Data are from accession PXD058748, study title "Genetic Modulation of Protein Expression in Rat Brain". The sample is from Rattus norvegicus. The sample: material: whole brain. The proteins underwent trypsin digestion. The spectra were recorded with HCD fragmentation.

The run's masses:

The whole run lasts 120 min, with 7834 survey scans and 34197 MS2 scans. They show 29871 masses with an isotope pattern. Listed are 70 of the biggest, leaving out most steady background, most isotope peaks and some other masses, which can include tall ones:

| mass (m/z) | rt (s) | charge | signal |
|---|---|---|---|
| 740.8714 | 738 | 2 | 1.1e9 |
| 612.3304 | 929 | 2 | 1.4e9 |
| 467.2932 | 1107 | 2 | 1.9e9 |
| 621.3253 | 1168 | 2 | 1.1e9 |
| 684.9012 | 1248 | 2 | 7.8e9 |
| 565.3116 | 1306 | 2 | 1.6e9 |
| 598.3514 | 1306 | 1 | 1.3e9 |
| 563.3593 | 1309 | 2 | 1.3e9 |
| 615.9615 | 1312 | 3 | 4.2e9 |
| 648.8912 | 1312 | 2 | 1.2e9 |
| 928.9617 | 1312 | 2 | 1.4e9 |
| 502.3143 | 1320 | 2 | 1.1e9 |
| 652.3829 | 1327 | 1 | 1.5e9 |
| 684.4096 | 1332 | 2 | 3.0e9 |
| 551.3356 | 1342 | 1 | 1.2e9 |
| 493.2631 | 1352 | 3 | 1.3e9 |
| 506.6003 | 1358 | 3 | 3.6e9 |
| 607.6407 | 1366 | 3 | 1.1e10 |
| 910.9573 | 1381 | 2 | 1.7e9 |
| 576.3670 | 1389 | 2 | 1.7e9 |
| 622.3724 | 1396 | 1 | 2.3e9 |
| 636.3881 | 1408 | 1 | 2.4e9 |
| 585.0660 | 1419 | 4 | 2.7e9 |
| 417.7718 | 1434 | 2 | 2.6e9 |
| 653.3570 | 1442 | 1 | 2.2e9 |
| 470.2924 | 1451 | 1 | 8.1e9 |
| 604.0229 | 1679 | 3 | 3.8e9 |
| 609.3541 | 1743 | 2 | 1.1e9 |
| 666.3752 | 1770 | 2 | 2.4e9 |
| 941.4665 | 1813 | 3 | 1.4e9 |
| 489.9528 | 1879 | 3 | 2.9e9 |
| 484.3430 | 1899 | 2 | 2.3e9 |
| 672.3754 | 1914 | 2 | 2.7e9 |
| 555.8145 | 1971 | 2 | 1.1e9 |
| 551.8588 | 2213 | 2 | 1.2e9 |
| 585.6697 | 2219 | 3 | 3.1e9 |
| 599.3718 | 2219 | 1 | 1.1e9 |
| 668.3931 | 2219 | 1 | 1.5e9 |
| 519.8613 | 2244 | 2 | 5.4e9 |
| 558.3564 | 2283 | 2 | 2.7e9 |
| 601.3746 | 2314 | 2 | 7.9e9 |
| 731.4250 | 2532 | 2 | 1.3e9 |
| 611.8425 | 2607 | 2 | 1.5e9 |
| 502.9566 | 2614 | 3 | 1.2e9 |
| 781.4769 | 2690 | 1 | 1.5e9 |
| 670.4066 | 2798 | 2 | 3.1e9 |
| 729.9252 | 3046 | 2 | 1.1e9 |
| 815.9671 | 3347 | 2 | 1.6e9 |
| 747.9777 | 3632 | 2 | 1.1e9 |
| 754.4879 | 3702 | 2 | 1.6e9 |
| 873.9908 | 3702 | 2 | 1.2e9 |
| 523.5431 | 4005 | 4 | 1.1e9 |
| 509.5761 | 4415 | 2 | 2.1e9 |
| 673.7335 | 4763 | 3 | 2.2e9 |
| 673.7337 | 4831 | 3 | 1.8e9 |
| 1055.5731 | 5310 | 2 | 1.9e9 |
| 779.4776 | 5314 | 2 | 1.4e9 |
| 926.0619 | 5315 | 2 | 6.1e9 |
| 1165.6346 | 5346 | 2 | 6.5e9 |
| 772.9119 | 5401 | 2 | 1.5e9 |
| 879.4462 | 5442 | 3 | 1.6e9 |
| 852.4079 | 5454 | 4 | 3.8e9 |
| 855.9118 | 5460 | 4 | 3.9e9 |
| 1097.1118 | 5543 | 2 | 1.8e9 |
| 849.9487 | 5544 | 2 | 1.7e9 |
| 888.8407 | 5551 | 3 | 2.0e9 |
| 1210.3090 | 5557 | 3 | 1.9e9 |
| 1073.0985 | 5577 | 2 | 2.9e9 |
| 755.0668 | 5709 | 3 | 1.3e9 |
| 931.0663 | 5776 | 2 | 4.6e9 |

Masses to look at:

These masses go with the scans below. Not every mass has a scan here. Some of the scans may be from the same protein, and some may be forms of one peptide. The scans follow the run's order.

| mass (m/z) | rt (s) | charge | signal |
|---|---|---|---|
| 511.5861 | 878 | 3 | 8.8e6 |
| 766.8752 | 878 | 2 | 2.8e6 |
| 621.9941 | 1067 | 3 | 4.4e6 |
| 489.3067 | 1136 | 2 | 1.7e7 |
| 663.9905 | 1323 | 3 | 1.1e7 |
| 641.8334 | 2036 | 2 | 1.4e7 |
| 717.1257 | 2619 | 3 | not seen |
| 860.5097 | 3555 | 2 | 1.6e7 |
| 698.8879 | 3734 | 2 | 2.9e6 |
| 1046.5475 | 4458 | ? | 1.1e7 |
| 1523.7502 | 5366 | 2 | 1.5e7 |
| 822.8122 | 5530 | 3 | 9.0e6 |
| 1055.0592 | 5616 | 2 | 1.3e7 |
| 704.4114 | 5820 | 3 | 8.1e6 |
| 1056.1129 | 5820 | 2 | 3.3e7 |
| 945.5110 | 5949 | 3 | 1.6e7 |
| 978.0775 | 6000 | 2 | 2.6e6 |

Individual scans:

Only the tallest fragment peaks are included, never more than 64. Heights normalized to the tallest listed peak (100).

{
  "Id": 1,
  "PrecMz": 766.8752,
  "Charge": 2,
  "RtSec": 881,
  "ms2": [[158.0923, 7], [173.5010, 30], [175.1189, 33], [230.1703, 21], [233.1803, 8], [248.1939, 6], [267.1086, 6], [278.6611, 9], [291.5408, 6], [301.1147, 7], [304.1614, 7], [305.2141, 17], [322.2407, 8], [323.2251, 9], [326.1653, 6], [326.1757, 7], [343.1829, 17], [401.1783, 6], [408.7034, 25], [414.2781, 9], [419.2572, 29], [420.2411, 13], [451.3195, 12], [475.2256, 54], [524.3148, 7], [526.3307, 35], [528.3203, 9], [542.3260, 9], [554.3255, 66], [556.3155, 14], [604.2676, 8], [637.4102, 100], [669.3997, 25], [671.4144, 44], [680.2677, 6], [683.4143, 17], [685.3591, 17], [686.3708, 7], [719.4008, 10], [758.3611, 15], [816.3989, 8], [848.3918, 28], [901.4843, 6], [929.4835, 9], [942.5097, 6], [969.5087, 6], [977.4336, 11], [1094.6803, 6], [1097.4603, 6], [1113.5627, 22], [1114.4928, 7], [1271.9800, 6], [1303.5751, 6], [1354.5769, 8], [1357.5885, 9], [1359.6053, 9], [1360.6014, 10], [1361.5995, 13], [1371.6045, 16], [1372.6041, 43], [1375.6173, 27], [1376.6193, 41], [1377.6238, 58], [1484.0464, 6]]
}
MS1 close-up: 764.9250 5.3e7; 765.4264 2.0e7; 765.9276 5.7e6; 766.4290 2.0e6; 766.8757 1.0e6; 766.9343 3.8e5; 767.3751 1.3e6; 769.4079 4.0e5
Likeliest peptide: [TMTpro]-NHEMLEGNER, 99%
Protein: Glutamate receptor 2 (Gria2, P19491)
Interpreted peaks:
- 158.0923: y1-17
- 175.1189: y1
- 301.1147: internal-EGN
- 304.1614: y2
- 305.2141: whole tag
- 401.1783: y3-17
- 419.2572: b1
- 475.2256: y4
- 528.3203: a2
- 556.3155: b2
- 604.2676: y5
- 685.3591: b3
- 758.3611: prec-17^2
- 816.3989: b4
- 848.3918: y7
- 901.4843: a5
- 929.4835: b5
- 977.4336: y8
- 1097.4603: y9-17
- 1114.4928: y9

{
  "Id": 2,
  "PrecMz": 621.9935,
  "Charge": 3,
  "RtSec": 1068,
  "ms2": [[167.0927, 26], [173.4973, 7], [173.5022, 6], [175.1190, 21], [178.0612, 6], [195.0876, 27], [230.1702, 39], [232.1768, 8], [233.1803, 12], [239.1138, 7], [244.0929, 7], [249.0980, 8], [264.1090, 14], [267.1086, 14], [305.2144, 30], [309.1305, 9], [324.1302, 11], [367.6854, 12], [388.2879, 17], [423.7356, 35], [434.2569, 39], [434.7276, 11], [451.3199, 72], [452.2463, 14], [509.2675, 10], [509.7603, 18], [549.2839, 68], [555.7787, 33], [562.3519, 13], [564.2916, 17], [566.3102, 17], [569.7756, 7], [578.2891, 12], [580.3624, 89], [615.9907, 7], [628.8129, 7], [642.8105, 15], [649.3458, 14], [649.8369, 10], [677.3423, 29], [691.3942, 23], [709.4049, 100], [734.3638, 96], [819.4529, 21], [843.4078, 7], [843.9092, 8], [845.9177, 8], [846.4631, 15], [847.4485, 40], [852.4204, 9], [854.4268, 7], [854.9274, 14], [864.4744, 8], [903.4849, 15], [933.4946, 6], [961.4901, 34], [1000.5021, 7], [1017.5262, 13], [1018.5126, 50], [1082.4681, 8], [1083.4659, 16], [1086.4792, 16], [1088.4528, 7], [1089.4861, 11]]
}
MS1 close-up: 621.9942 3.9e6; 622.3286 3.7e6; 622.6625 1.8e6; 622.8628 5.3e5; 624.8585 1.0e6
Likeliest peptide: [TMTpro]-EDQGLNGHEEK[TMTpro], 99%
Protein: Poly(A) binding protein interacting protein 2B (Paip2b, A0ABK0LLW1)
Interpreted peaks:
- 167.0927: internal-GH-28
- 195.0876: internal-GH
- 239.1138: internal-HE-28
- 244.0929: internal-DQ
- 249.0980: internal-HE-18
- 267.1086: internal-HE
- 305.2144: whole tag
- 309.1305: internal-NGH
- 324.1302: internal-GHE
- 423.7356: y4^2
- 434.2569: b1
- 451.3199: y1
- 452.2463: y5^2
- 509.2675: y6^2
- 549.2839: b2
- 562.3519: y2-18
- 569.7756: b8-17^2
- 578.2891: b8^2
- 580.3624: y2
- 615.9907: prec-18^3
- 642.8105: b9^2
- 649.3458: a3
- 649.8369: y9-17^2
- 677.3423: b3
- 691.3942: y3-18
- 709.4049: y3
- 734.3638: b4
- 819.4529: a5
- 846.4631: y4
- 847.4485: b5
- 903.4849: y5
- 933.4946: a6
- 961.4901: b6
- 1000.5021: b7-18
- 1017.5262: y6
- 1018.5126: b7

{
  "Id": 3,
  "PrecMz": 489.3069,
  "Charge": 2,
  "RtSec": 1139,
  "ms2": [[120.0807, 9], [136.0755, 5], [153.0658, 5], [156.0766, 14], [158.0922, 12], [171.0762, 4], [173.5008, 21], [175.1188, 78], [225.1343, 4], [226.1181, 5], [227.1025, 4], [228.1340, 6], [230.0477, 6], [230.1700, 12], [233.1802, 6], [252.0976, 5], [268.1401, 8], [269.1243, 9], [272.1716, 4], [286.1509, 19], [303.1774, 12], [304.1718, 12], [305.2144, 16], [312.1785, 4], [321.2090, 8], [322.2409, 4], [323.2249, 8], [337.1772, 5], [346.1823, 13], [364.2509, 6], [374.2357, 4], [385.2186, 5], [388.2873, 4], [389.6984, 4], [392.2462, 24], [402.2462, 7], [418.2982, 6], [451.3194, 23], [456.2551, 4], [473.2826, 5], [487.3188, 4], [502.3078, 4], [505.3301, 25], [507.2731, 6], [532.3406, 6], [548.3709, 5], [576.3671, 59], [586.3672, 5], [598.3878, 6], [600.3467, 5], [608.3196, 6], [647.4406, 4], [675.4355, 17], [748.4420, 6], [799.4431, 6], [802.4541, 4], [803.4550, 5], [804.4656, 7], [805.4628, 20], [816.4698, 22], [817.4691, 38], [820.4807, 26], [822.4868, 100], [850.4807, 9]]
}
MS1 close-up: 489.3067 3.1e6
Likeliest peptide: [TMTpro]-SLAVGAR, 95%
Protein: Similar to MGC15476 protein (Predicted) (RGD1563892_predicted, A6J8D4)
Interpreted peaks:
- 158.0922: y1-17
- 175.1188: y1
- 228.1340: internal-AVG
- 286.1509: y3-17
- 303.1774: y3
- 305.2144: whole tag
- 364.2509: a1
- 385.2186: y4-17
- 392.2462: b1
- 402.2462: y4
- 456.2551: y5-17
- 473.2826: y5
- 487.3188: b2-18
- 505.3301: b2
- 548.3709: a3
- 576.3671: b3
- 586.3672: y6
- 647.4406: a4
- 675.4355: b4

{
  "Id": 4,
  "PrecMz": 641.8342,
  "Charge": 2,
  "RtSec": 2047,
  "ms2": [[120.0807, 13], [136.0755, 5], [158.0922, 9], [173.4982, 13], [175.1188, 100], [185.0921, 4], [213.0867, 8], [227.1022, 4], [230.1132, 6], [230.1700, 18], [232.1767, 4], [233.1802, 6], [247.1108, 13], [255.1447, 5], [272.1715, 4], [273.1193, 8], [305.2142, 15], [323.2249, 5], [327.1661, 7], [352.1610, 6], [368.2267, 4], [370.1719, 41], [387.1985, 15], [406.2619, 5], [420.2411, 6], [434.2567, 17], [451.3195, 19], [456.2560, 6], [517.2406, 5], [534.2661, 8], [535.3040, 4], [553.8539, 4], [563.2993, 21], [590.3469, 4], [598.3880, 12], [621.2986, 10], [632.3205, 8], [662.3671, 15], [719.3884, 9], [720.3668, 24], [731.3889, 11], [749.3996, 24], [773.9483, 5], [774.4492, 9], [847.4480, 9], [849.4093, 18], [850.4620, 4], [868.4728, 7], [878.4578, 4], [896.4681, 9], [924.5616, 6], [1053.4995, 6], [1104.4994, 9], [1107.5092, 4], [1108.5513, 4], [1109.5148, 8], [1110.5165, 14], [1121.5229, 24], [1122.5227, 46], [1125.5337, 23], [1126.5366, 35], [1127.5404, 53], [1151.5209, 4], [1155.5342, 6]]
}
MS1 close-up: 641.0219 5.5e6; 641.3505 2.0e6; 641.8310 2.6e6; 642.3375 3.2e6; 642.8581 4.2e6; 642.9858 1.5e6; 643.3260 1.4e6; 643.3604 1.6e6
Likeliest peptide: [TMTpro]-EEVSFPDR, 99%
Protein: Secretogranin-1 (Chgb, O35314)
Interpreted peaks:
- 120.0807: imm. F
- 158.0922: y1-17
- 175.1188: y1
- 185.0921: internal-PD-28
- 213.0867: internal-PD
- 273.1193: y2-17
- 305.2142: whole tag
- 370.1719: y3-17
- 387.1985: y3
- 406.2619: a1
- 434.2567: b1
- 517.2406: y4-17
- 534.2661: y4
- 535.3040: a2
- 563.2993: b2
- 621.2986: y5
- 662.3671: b3
- 720.3668: y6
- 731.3889: b4-18
- 749.3996: b4
- 849.4093: y7
- 868.4728: a5
- 878.4578: b5-18
- 896.4681: b5
- 1108.5513: b7

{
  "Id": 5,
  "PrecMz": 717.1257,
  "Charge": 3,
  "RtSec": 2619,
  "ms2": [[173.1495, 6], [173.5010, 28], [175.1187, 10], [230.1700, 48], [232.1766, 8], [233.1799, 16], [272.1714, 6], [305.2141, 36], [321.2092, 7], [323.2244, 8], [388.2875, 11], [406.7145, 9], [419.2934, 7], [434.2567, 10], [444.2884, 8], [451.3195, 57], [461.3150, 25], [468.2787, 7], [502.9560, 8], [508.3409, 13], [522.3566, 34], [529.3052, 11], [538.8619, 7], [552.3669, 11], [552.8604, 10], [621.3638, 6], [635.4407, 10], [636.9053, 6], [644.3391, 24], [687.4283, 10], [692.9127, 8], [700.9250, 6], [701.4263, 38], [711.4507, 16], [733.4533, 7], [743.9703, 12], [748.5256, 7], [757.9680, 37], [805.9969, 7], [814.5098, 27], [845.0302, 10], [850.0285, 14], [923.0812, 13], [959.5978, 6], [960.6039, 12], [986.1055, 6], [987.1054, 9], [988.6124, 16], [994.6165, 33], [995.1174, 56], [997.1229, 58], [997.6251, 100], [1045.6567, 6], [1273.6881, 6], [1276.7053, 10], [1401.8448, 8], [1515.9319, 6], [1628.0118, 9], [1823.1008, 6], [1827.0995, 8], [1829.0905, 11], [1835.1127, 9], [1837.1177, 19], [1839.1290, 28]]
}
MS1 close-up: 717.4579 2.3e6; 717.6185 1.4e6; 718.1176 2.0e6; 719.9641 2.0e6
Likeliest peptide: [TMTpro]-RPNK[TMTpro]PAELIAK[TMTpro], 99%
Protein: Cullin-4B (Cul4b, A6JMK5)
Interpreted peaks:
- 305.2141: whole tag
- 451.3195: y1
- 461.3150: b1
- 522.3566: y2
- 552.8604: b4^2
- 635.4407: y3
- 636.9053: b6^2
- 692.9127: b7-17^2
- 701.4263: b7^2
- 711.4507: prec-17^3
- 748.5256: y4
- 757.9680: b8^2
- 805.9969: b9-17^2
- 814.5098: b9^2
- 845.0302: y10^2
- 850.0285: b10^2
- 1045.6567: y7
- 1401.8448: b7
- 1628.0118: b9

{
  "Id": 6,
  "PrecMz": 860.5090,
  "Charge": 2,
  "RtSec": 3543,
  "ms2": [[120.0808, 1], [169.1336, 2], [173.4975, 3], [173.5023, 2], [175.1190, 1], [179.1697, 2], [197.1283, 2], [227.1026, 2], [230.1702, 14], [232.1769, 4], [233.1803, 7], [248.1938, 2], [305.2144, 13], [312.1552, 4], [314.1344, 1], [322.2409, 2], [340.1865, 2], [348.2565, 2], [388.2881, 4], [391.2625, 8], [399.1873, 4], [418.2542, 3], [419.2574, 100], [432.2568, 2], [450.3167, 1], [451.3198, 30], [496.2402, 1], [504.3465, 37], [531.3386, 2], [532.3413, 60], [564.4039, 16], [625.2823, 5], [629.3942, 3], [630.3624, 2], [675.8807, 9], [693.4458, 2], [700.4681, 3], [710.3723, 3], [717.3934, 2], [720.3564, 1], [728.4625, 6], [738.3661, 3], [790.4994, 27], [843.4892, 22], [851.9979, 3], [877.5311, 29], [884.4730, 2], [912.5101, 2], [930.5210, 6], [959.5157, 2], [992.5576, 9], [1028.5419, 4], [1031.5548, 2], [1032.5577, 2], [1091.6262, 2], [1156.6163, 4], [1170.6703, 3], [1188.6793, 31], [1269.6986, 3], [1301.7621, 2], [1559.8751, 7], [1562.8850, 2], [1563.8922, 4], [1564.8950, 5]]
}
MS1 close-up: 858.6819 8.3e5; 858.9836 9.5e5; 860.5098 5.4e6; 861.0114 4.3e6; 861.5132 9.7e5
Likeliest peptide: [TMTpro]-NIPVDSPELK[TMTpro], 99%
Protein: Kininogen-1 (Kng1, P08934) (or a close relative)
Interpreted peaks:
- 169.1336: internal-PV-28
- 197.1283: internal-PV
- 227.1026: internal-PE
- 305.2144: whole tag
- 312.1552: internal-PVD
- 314.1344: internal-SPE
- 340.1865: internal-PEL
- 391.2625: a1
- 399.1873: internal-PVDS
- 419.2574: b1
- 451.3198: y1
- 496.2402: internal-PVDSP
- 504.3465: a2
- 532.3413: b2
- 564.4039: y2
- 625.2823: internal-PVDSPE
- 629.3942: b3
- 693.4458: y3
- 700.4681: a4
- 728.4625: b4
- 790.4994: y4
- 843.4892: b5
- 851.9979: prec-17^2
- 877.5311: y5
- 912.5101: b6-18
- 930.5210: b6
- 992.5576: y6
- 1091.6262: y7
- 1156.6163: b8
- 1170.6703: y8-18
- 1188.6793: y8
- 1269.6986: b9
- 1301.7621: y9

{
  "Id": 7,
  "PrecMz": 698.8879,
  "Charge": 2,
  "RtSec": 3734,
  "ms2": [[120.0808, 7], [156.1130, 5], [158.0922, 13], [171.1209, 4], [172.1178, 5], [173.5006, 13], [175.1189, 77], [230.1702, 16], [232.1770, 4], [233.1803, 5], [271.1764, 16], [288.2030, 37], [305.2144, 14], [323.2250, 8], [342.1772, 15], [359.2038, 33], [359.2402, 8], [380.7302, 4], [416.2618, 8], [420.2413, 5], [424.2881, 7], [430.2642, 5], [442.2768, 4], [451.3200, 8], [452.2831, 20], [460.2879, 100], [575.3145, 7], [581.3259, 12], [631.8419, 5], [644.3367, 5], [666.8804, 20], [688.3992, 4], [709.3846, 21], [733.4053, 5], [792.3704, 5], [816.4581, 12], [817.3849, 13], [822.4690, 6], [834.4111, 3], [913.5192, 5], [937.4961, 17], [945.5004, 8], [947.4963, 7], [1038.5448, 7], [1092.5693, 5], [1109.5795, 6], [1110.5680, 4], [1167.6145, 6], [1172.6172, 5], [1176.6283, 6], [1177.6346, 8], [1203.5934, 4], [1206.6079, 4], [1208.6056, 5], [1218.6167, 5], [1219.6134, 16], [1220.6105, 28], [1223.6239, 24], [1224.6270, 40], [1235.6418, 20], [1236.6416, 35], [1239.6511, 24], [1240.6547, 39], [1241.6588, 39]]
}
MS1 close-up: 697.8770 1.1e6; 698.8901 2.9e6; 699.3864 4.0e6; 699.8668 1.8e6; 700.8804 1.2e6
Likeliest peptide: [TMTpro]-FEQLDTAIR, 99%
Protein: ATP-binding cassette sub-family D member 2 (Abcd2, Q9QY44)
Interpreted peaks:
- 120.0808: imm. F
- 158.0922: y1-17
- 175.1189: y1
- 271.1764: y2-17
- 288.2030: y2
- 305.2144: whole tag
- 359.2402: y3
- 424.2881: a1
- 442.2768: y4-18
- 452.2831: b1
- 460.2879: y4
- 575.3145: y5
- 581.3259: b2
- 688.3992: y6
- 709.3846: b3
- 816.4581: y7
- 822.4690: b4
- 937.4961: b5
- 945.5004: y8
- 1038.5448: b6
- 1109.5795: b7

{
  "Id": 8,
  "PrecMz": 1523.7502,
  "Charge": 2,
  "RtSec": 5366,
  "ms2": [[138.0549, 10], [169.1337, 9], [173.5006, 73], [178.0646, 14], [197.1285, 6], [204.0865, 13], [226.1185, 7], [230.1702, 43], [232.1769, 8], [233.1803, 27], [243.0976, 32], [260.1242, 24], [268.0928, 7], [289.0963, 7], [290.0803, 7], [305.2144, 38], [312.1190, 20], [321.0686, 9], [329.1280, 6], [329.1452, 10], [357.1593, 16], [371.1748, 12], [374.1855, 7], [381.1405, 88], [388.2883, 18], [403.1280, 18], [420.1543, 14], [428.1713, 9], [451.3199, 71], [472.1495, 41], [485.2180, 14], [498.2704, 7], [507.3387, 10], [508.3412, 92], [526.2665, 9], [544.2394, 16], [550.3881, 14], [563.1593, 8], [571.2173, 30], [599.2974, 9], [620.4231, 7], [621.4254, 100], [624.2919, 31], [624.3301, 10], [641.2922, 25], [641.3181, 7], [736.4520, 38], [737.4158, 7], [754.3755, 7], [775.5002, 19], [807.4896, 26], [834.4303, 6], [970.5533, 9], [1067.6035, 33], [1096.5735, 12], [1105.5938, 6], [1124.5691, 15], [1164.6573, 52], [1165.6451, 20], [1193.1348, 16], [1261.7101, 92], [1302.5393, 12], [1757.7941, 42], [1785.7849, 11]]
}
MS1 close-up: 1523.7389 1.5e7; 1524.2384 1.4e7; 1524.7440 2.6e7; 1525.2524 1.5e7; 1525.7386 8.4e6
Likeliest peptide: [Acetyl]-AEC[Carbamidomethyl]C[Carbamidomethyl]VPVC[Carbamidomethyl]QRPIC[Carbamidomethyl]IPPPYADLGK[TMTpro], 99%
Protein: Non-selective voltage-gated ion channel VDAC2 (Vdac2, P81155)
Interpreted peaks:
- 169.1337: internal-VP-28
- 197.1285: internal-VP
- 243.0976: b2
- 289.0963: internal-C[Carbamidomethyl]Q
- 290.0803: internal-EC[Carbamidomethyl]
- 305.2144: whole tag
- 321.0686: internal-C[Carbamidomethyl]C[Carbamidomethyl]
- 357.1593: internal-C[Carbamidomethyl]VP
- 371.1748: internal-PIC[Carbamidomethyl]
- 403.1280: b3
- 451.3199: y1
- 485.2180: internal-PVC[Carbamidomethyl]Q
- 508.3412: y2
- 526.2665: internal-PPPYA
- 544.2394: internal-PPYAD
- 563.1593: b4
- 621.4254: y3
- 641.2922: internal-PPPYAD
- 641.3181: internal-PVC[Carbamidomethyl]QR
- 736.4520: y4
- 807.4896: y5
- 970.5533: y6
- 1067.6035: y7
- 1164.6573: y8
- 1193.1348: y18^2
- 1261.7101: y9
- 1302.5393: b10
- 1757.7941: a14
- 1785.7849: b14

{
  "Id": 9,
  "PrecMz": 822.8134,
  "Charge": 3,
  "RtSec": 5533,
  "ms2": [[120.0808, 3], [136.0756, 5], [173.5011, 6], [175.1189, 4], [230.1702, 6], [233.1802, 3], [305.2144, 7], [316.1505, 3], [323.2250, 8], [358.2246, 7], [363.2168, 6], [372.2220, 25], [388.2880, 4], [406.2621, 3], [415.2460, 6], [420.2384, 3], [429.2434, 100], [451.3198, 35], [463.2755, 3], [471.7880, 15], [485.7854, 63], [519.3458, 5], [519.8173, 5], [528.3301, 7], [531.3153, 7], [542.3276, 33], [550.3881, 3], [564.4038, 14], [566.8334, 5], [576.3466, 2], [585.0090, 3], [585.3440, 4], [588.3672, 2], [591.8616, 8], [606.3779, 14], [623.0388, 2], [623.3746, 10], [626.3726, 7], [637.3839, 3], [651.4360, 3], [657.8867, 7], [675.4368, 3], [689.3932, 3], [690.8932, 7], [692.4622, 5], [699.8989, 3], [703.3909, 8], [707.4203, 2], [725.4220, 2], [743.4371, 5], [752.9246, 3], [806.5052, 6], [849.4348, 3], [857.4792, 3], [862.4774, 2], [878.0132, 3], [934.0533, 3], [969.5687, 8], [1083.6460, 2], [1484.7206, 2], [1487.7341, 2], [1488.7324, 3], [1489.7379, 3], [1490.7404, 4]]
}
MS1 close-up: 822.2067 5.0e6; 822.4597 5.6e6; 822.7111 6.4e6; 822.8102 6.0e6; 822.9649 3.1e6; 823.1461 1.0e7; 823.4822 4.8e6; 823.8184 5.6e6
Likeliest peptide: [TMTpro]-TLSHNLLVSEVYNQLK[TMTpro], 99%
Protein: Cullin-4B (Cul4b, A6JMK5)
Interpreted peaks:
- 136.0756: imm. Y
- 305.2144: whole tag
- 316.1505: internal-VSE
- 363.2168: b4-18^2
- 372.2220: b4^2
- 406.2621: b1
- 420.2384: b5-18^2
- 429.2434: b5^2
- 451.3198: y1
- 485.7854: b6^2
- 519.3458: b2
- 542.3276: b7^2
- 564.4038: y2
- 588.3672: b3-18
- 591.8616: b8^2
- 606.3779: b3
- 626.3726: b9-18^2
- 675.4368: y3-17
- 690.8932: b10-18^2
- 692.4622: y3
- 699.8989: b10^2
- 725.4220: b4-18
- 743.4371: b4
- 806.5052: y4
- 857.4792: b5
- 969.5687: y5
- 1083.6460: b7

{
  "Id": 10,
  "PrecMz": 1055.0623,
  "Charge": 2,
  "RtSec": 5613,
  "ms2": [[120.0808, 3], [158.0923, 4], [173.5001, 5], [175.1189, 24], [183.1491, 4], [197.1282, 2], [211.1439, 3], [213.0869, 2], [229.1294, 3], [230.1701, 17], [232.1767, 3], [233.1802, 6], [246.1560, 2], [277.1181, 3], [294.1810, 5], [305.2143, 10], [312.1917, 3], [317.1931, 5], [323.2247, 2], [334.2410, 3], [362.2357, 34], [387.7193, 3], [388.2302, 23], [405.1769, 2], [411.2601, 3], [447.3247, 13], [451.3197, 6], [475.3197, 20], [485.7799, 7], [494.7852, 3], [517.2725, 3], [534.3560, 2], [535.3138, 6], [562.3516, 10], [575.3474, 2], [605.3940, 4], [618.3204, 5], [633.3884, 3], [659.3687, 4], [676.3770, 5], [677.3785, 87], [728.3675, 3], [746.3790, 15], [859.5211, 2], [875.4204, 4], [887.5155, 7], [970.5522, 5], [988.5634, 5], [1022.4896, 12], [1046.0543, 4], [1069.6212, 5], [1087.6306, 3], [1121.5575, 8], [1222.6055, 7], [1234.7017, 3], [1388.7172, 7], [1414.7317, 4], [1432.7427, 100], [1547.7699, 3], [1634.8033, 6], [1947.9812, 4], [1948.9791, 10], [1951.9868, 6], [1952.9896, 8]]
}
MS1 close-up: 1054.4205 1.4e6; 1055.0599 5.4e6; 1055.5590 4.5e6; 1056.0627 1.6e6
Likeliest peptide: [TMTpro]-GISDPLTVFEQTEAAAR, 99%
Protein: Alkyldihydroxyacetonephosphate synthase, peroxisomal (Agps, Q9EQR2)
Interpreted peaks:
- 120.0808: imm. F
- 158.0923: y1-17
- 175.1189: y1
- 183.1491: internal-PL-28
- 211.1439: internal-PL
- 213.0869: internal-DP
- 229.1294: y2-17
- 246.1560: y2
- 277.1181: internal-FE
- 294.1810: internal-PLT-18
- 305.2143: whole tag
- 312.1917: internal-PLT
- 317.1931: y3
- 334.2410: a1
- 362.2357: b1
- 388.2302: y4
- 405.1769: internal-FEQ
- 411.2601: internal-PLTV
- 447.3247: a2
- 475.3197: b2
- 517.2725: y5
- 534.3560: a3
- 562.3516: b3
- 618.3204: y6
- 659.3687: b4-18
- 677.3785: b4
- 728.3675: y7-18
- 746.3790: y7
- 859.5211: a6
- 875.4204: y8
- 887.5155: b6
- 970.5522: b7-18
- 988.5634: b7
- 1022.4896: y9
- 1046.0543: prec-18^2
- 1069.6212: b8-18
- 1087.6306: b8
- 1121.5575: y10
- 1222.6055: y11
- 1234.7017: b9
- 1414.7317: y13-18
- 1432.7427: y13
- 1547.7699: y14
- 1634.8033: y15

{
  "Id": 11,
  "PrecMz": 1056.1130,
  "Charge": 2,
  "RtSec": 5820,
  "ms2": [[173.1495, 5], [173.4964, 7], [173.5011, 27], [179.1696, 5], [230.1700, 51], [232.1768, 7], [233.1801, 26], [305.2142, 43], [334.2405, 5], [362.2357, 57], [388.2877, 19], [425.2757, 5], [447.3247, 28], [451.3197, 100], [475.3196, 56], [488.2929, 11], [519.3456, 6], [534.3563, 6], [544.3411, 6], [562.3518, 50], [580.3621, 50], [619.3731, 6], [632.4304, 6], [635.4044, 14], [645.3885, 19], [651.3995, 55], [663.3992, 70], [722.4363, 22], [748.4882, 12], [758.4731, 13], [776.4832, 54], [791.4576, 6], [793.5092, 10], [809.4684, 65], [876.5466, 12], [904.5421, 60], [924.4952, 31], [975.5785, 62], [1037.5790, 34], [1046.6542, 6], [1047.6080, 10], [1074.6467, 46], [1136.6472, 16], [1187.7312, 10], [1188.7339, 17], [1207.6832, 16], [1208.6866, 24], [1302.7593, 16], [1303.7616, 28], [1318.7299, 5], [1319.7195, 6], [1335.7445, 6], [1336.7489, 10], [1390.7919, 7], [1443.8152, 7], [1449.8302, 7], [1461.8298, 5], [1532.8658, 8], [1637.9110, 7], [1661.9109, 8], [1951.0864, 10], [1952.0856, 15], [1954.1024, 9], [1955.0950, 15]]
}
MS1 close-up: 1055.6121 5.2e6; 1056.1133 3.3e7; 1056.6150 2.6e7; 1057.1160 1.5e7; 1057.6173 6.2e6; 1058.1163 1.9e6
Likeliest peptide: [TMTpro]-GLSTLQAVLDSAAEK[TMTpro], 99%
Protein: Glutamate receptor 2 (Gria2, P19491)
Interpreted peaks:
- 305.2142: whole tag
- 334.2405: a1
- 362.2357: b1
- 447.3247: a2
- 451.3197: y1
- 475.3196: b2
- 534.3563: a3
- 544.3411: b3-18
- 562.3518: b3
- 580.3621: y2
- 635.4044: a4
- 645.3885: b4-18
- 651.3995: y3
- 663.3992: b4
- 722.4363: y4
- 748.4882: a5
- 758.4731: b5-18
- 776.4832: b5
- 791.4576: y5-18
- 809.4684: y5
- 876.5466: a6
- 904.5421: b6
- 924.4952: y6
- 975.5785: b7
- 1037.5790: y7
- 1046.6542: a8
- 1047.6080: prec-17^2
- 1074.6467: b8
- 1136.6472: y8
- 1187.7312: b9
- 1207.6832: y9
- 1302.7593: b10
- 1335.7445: y10
- 1336.7489: y10 M+1

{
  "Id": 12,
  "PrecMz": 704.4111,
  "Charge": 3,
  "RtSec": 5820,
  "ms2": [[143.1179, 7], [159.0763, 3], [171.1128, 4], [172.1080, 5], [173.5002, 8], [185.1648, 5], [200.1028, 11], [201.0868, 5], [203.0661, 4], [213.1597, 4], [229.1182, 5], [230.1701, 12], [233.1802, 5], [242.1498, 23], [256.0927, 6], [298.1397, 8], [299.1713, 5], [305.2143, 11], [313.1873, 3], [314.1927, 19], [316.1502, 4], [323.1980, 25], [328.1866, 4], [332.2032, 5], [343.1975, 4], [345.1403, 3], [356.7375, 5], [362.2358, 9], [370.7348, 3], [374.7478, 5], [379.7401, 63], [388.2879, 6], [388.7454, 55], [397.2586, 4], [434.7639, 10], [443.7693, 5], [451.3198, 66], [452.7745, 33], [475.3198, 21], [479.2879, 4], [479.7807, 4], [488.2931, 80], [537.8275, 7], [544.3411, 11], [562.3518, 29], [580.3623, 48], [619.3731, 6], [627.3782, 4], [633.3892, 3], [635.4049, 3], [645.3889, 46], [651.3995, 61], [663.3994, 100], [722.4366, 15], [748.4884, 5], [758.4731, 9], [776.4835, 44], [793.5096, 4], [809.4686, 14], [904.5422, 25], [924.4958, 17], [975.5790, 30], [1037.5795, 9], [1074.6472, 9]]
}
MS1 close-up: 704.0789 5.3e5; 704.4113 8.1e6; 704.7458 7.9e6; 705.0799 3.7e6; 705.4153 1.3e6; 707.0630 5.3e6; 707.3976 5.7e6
The same neutral mass as scan 11, at another charge and at about the same time. Recurring here: scan 11's b8, y1, y2, y3, y4, y5, y6 and y7.
Likeliest peptide: [TMTpro]-GLSTLQAVLDSAAEK[TMTpro], 99%
Protein: Glutamate receptor 2 (Gria2, P19491)
Interpreted peaks:
- 143.1179: internal-AV-28
- 159.0763: internal-SA
- 171.1128: internal-AV
- 172.1080: internal-QA-28
- 185.1648: internal-VL-28
- 200.1028: internal-QA
- 201.0868: internal-AE
- 203.0661: internal-DS
- 213.1597: internal-VL
- 229.1182: internal-LD
- 242.1498: internal-LQ
- 298.1397: internal-LDS-18
- 299.1713: internal-QAV
- 305.2143: whole tag
- 313.1873: internal-LQA
- 316.1502: internal-LDS
- 328.1866: internal-VLD
- 343.1975: internal-TLQ
- 345.1403: internal-DSAA
- 362.2358: b1
- 451.3198: y1
- 475.3198: b2
- 544.3411: b3-18
- 562.3518: b3
- 580.3623: y2
- 633.3892: y3-18
- 635.4049: a4
- 645.3889: b4-18
- 651.3995: y3
- 663.3994: b4
- 722.4366: y4
- 748.4884: a5
- 758.4731: b5-18
- 776.4835: b5
- 809.4686: y5
- 904.5422: b6
- 924.4958: y6
- 975.5790: b7
- 1037.5795: y7
- 1074.6472: b8

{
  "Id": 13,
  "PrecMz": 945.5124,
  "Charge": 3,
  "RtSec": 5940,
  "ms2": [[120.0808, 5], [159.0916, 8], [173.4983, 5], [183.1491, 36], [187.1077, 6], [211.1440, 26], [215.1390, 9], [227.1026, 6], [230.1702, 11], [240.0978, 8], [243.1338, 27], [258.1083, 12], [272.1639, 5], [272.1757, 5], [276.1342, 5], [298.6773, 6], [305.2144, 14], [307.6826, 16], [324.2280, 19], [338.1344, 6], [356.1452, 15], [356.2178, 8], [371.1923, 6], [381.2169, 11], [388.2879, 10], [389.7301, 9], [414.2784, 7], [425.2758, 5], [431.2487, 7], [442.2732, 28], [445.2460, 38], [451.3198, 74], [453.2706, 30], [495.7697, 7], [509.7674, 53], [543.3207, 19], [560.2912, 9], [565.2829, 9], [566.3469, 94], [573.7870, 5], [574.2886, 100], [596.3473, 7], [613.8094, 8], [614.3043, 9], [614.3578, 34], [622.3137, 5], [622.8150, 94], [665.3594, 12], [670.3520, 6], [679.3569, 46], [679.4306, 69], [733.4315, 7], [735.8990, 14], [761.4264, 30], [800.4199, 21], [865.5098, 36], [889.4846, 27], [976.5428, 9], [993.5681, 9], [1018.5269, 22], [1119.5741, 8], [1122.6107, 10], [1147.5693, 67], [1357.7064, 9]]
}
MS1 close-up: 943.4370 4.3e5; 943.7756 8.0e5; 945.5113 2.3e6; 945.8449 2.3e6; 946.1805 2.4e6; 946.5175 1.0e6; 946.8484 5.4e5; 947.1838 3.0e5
Likeliest peptide: [TMTpro]-HTAFQEEPILELEQWIDK[TMTpro], 99%
Protein: Metabolism of cobalamin associated B (Mmab, A0ABK0L5G5)
Interpreted peaks:
- 120.0808: imm. F
- 159.0916: imm. W
- 183.1491: internal-PI-28
- 211.1440: internal-PI
- 215.1390: internal-LE-28
- 227.1026: internal-EP
- 240.0978: internal-QE-18
- 243.1338: internal-LE
- 258.1083: internal-QE
- 272.1639: b2^2
- 276.1342: internal-FQ
- 298.6773: b3-18^2
- 305.2144: whole tag
- 307.6826: b3^2
- 324.2280: internal-PIL
- 338.1344: internal-EEP-18
- 356.1452: internal-EEP
- 356.2178: internal-ILE
- 371.1923: internal-LEQ
- 381.2169: b4^2
- 414.2784: a1
- 442.2732: b1
- 445.2460: b5^2
- 451.3198: y1
- 453.2706: internal-EPIL
- 509.7674: b6^2
- 543.3207: b2
- 565.2829: b7-18^2
- 566.3469: y2
- 574.2886: b7^2
- 596.3473: b3-18
- 613.8094: b8-18^2
- 614.3043: b8-17^2
- 614.3578: b3
- 622.8150: b8^2
- 670.3520: b9-18^2
- 679.3569: b9^2
- 679.4306: y3
- 733.4315: a4
- 735.8990: b10^2
- 761.4264: b4
- 800.4199: b11^2
- 865.5098: y4
- 889.4846: b5
- 976.5428: y5-17
- 993.5681: y5
- 1018.5269: b6
- 1119.5741: a7
- 1122.6107: y6
- 1147.5693: b7
- 1357.7064: b9

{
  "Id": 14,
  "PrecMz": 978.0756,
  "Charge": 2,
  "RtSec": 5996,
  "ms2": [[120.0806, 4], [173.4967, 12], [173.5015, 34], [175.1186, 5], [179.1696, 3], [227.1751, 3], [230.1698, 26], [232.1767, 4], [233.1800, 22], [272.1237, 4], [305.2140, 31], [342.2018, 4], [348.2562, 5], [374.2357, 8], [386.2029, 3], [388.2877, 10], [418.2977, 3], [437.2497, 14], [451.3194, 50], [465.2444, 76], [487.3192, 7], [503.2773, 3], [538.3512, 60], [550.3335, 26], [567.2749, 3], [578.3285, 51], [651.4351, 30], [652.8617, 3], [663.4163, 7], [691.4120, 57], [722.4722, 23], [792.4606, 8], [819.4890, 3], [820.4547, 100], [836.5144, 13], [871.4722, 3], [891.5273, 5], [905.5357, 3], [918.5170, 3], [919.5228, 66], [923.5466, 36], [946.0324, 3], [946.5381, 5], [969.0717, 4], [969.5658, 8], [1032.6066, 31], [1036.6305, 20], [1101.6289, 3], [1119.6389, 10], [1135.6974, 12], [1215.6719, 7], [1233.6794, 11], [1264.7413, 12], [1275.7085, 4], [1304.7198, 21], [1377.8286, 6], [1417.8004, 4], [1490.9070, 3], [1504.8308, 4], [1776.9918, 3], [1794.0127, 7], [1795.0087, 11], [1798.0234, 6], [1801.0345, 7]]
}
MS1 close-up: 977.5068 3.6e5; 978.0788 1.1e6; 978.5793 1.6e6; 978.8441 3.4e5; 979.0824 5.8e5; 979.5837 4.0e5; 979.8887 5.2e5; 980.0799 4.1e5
Likeliest peptide: [TMTpro]-C[Carbamidomethyl]IIEVLSNALSK[TMTpro], 99%
Protein: Secretogranin-1 (Chgb, O35314)
Interpreted peaks:
- 227.1751: internal-II
- 305.2140: whole tag
- 342.2018: internal-IEV
- 386.2029: internal-LSNA
- 437.2497: a1
- 451.3194: y1
- 465.2444: b1
- 538.3512: y2
- 550.3335: a2
- 578.3285: b2
- 651.4351: y3
- 663.4163: a3
- 691.4120: b3
- 722.4722: y4
- 792.4606: a4
- 819.4890: y5-17
- 820.4547: b4
- 836.5144: y5
- 891.5273: a5
- 905.5357: y6-18
- 919.5228: b5
- 923.5466: y6
- 969.0717: prec-18^2
- 969.5658: prec-17^2
- 1032.6066: b6
- 1036.6305: y7
- 1101.6289: b7-18
- 1119.6389: b7
- 1135.6974: y8
- 1215.6719: b8-18
- 1233.6794: b8
- 1264.7413: y9
- 1304.7198: b9
- 1377.8286: y10
- 1417.8004: b10
- 1490.9070: y11
- 1504.8308: b11

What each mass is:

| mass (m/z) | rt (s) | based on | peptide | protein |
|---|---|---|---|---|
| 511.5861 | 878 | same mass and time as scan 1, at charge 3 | [TMTpro]-NHEMLEGNER | Gria2 |
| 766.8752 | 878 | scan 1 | [TMTpro]-NHEMLEGNER | Gria2 |
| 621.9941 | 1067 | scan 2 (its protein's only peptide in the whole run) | [TMTpro]-EDQGLNGHEEK[TMTpro] | Paip2b (rests on one peptide) |
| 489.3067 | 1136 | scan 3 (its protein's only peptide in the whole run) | [TMTpro]-SLAVGAR | Similar to MGC15476 protein (Predicted) (A6J8D4) (rests on one peptide) |
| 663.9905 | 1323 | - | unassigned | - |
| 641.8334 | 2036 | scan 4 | [TMTpro]-EEVSFPDR | Chgb |
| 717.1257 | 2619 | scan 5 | [TMTpro]-RPNK[TMTpro]PAELIAK[TMTpro] | Cul4b |
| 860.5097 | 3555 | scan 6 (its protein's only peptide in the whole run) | [TMTpro]-NIPVDSPELK[TMTpro] | Kng1 (or a close relative) (rests on one peptide) |
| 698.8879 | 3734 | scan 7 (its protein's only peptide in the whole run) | [TMTpro]-FEQLDTAIR | Abcd2 (rests on one peptide) |
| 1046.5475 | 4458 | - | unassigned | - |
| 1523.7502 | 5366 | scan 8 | [Acetyl]-AEC[Carbamidomethyl]C[Carbamidomethyl]VPVC[Carbamidomethyl]QRPIC[Carbamidomethyl]IPPPYADLGK[TMTpro] | Vdac2 |
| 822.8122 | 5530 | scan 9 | [TMTpro]-TLSHNLLVSEVYNQLK[TMTpro] | Cul4b |
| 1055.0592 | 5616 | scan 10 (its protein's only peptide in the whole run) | [TMTpro]-GISDPLTVFEQTEAAAR | Agps (rests on one peptide) |
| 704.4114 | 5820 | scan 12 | [TMTpro]-GLSTLQAVLDSAAEK[TMTpro] | Gria2 |
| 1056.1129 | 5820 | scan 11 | [TMTpro]-GLSTLQAVLDSAAEK[TMTpro] | Gria2 |
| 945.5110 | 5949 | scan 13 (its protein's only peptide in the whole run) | [TMTpro]-HTAFQEEPILELEQWIDK[TMTpro] | Mmab (rests on one peptide) |
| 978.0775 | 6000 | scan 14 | [TMTpro]-C[Carbamidomethyl]IIEVLSNALSK[TMTpro] | Chgb |

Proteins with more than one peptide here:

- Scans 1, 11 and 12: 2 peptides of Glutamate receptor 2 (Gria2, P19491). These scans cover residues 157-171 and 432-441 of its 883 residues.
- Scans 4 and 14: 2 peptides of Secretogranin-1 (Chgb, O35314). These scans cover residues 36-47 and 492-499 of its 675 residues.
- Scans 5 and 9: 2 peptides of Cullin-4B (Cul4b, A6JMK5). These scans cover residues 613-623 and 921-936 of its 971 residues.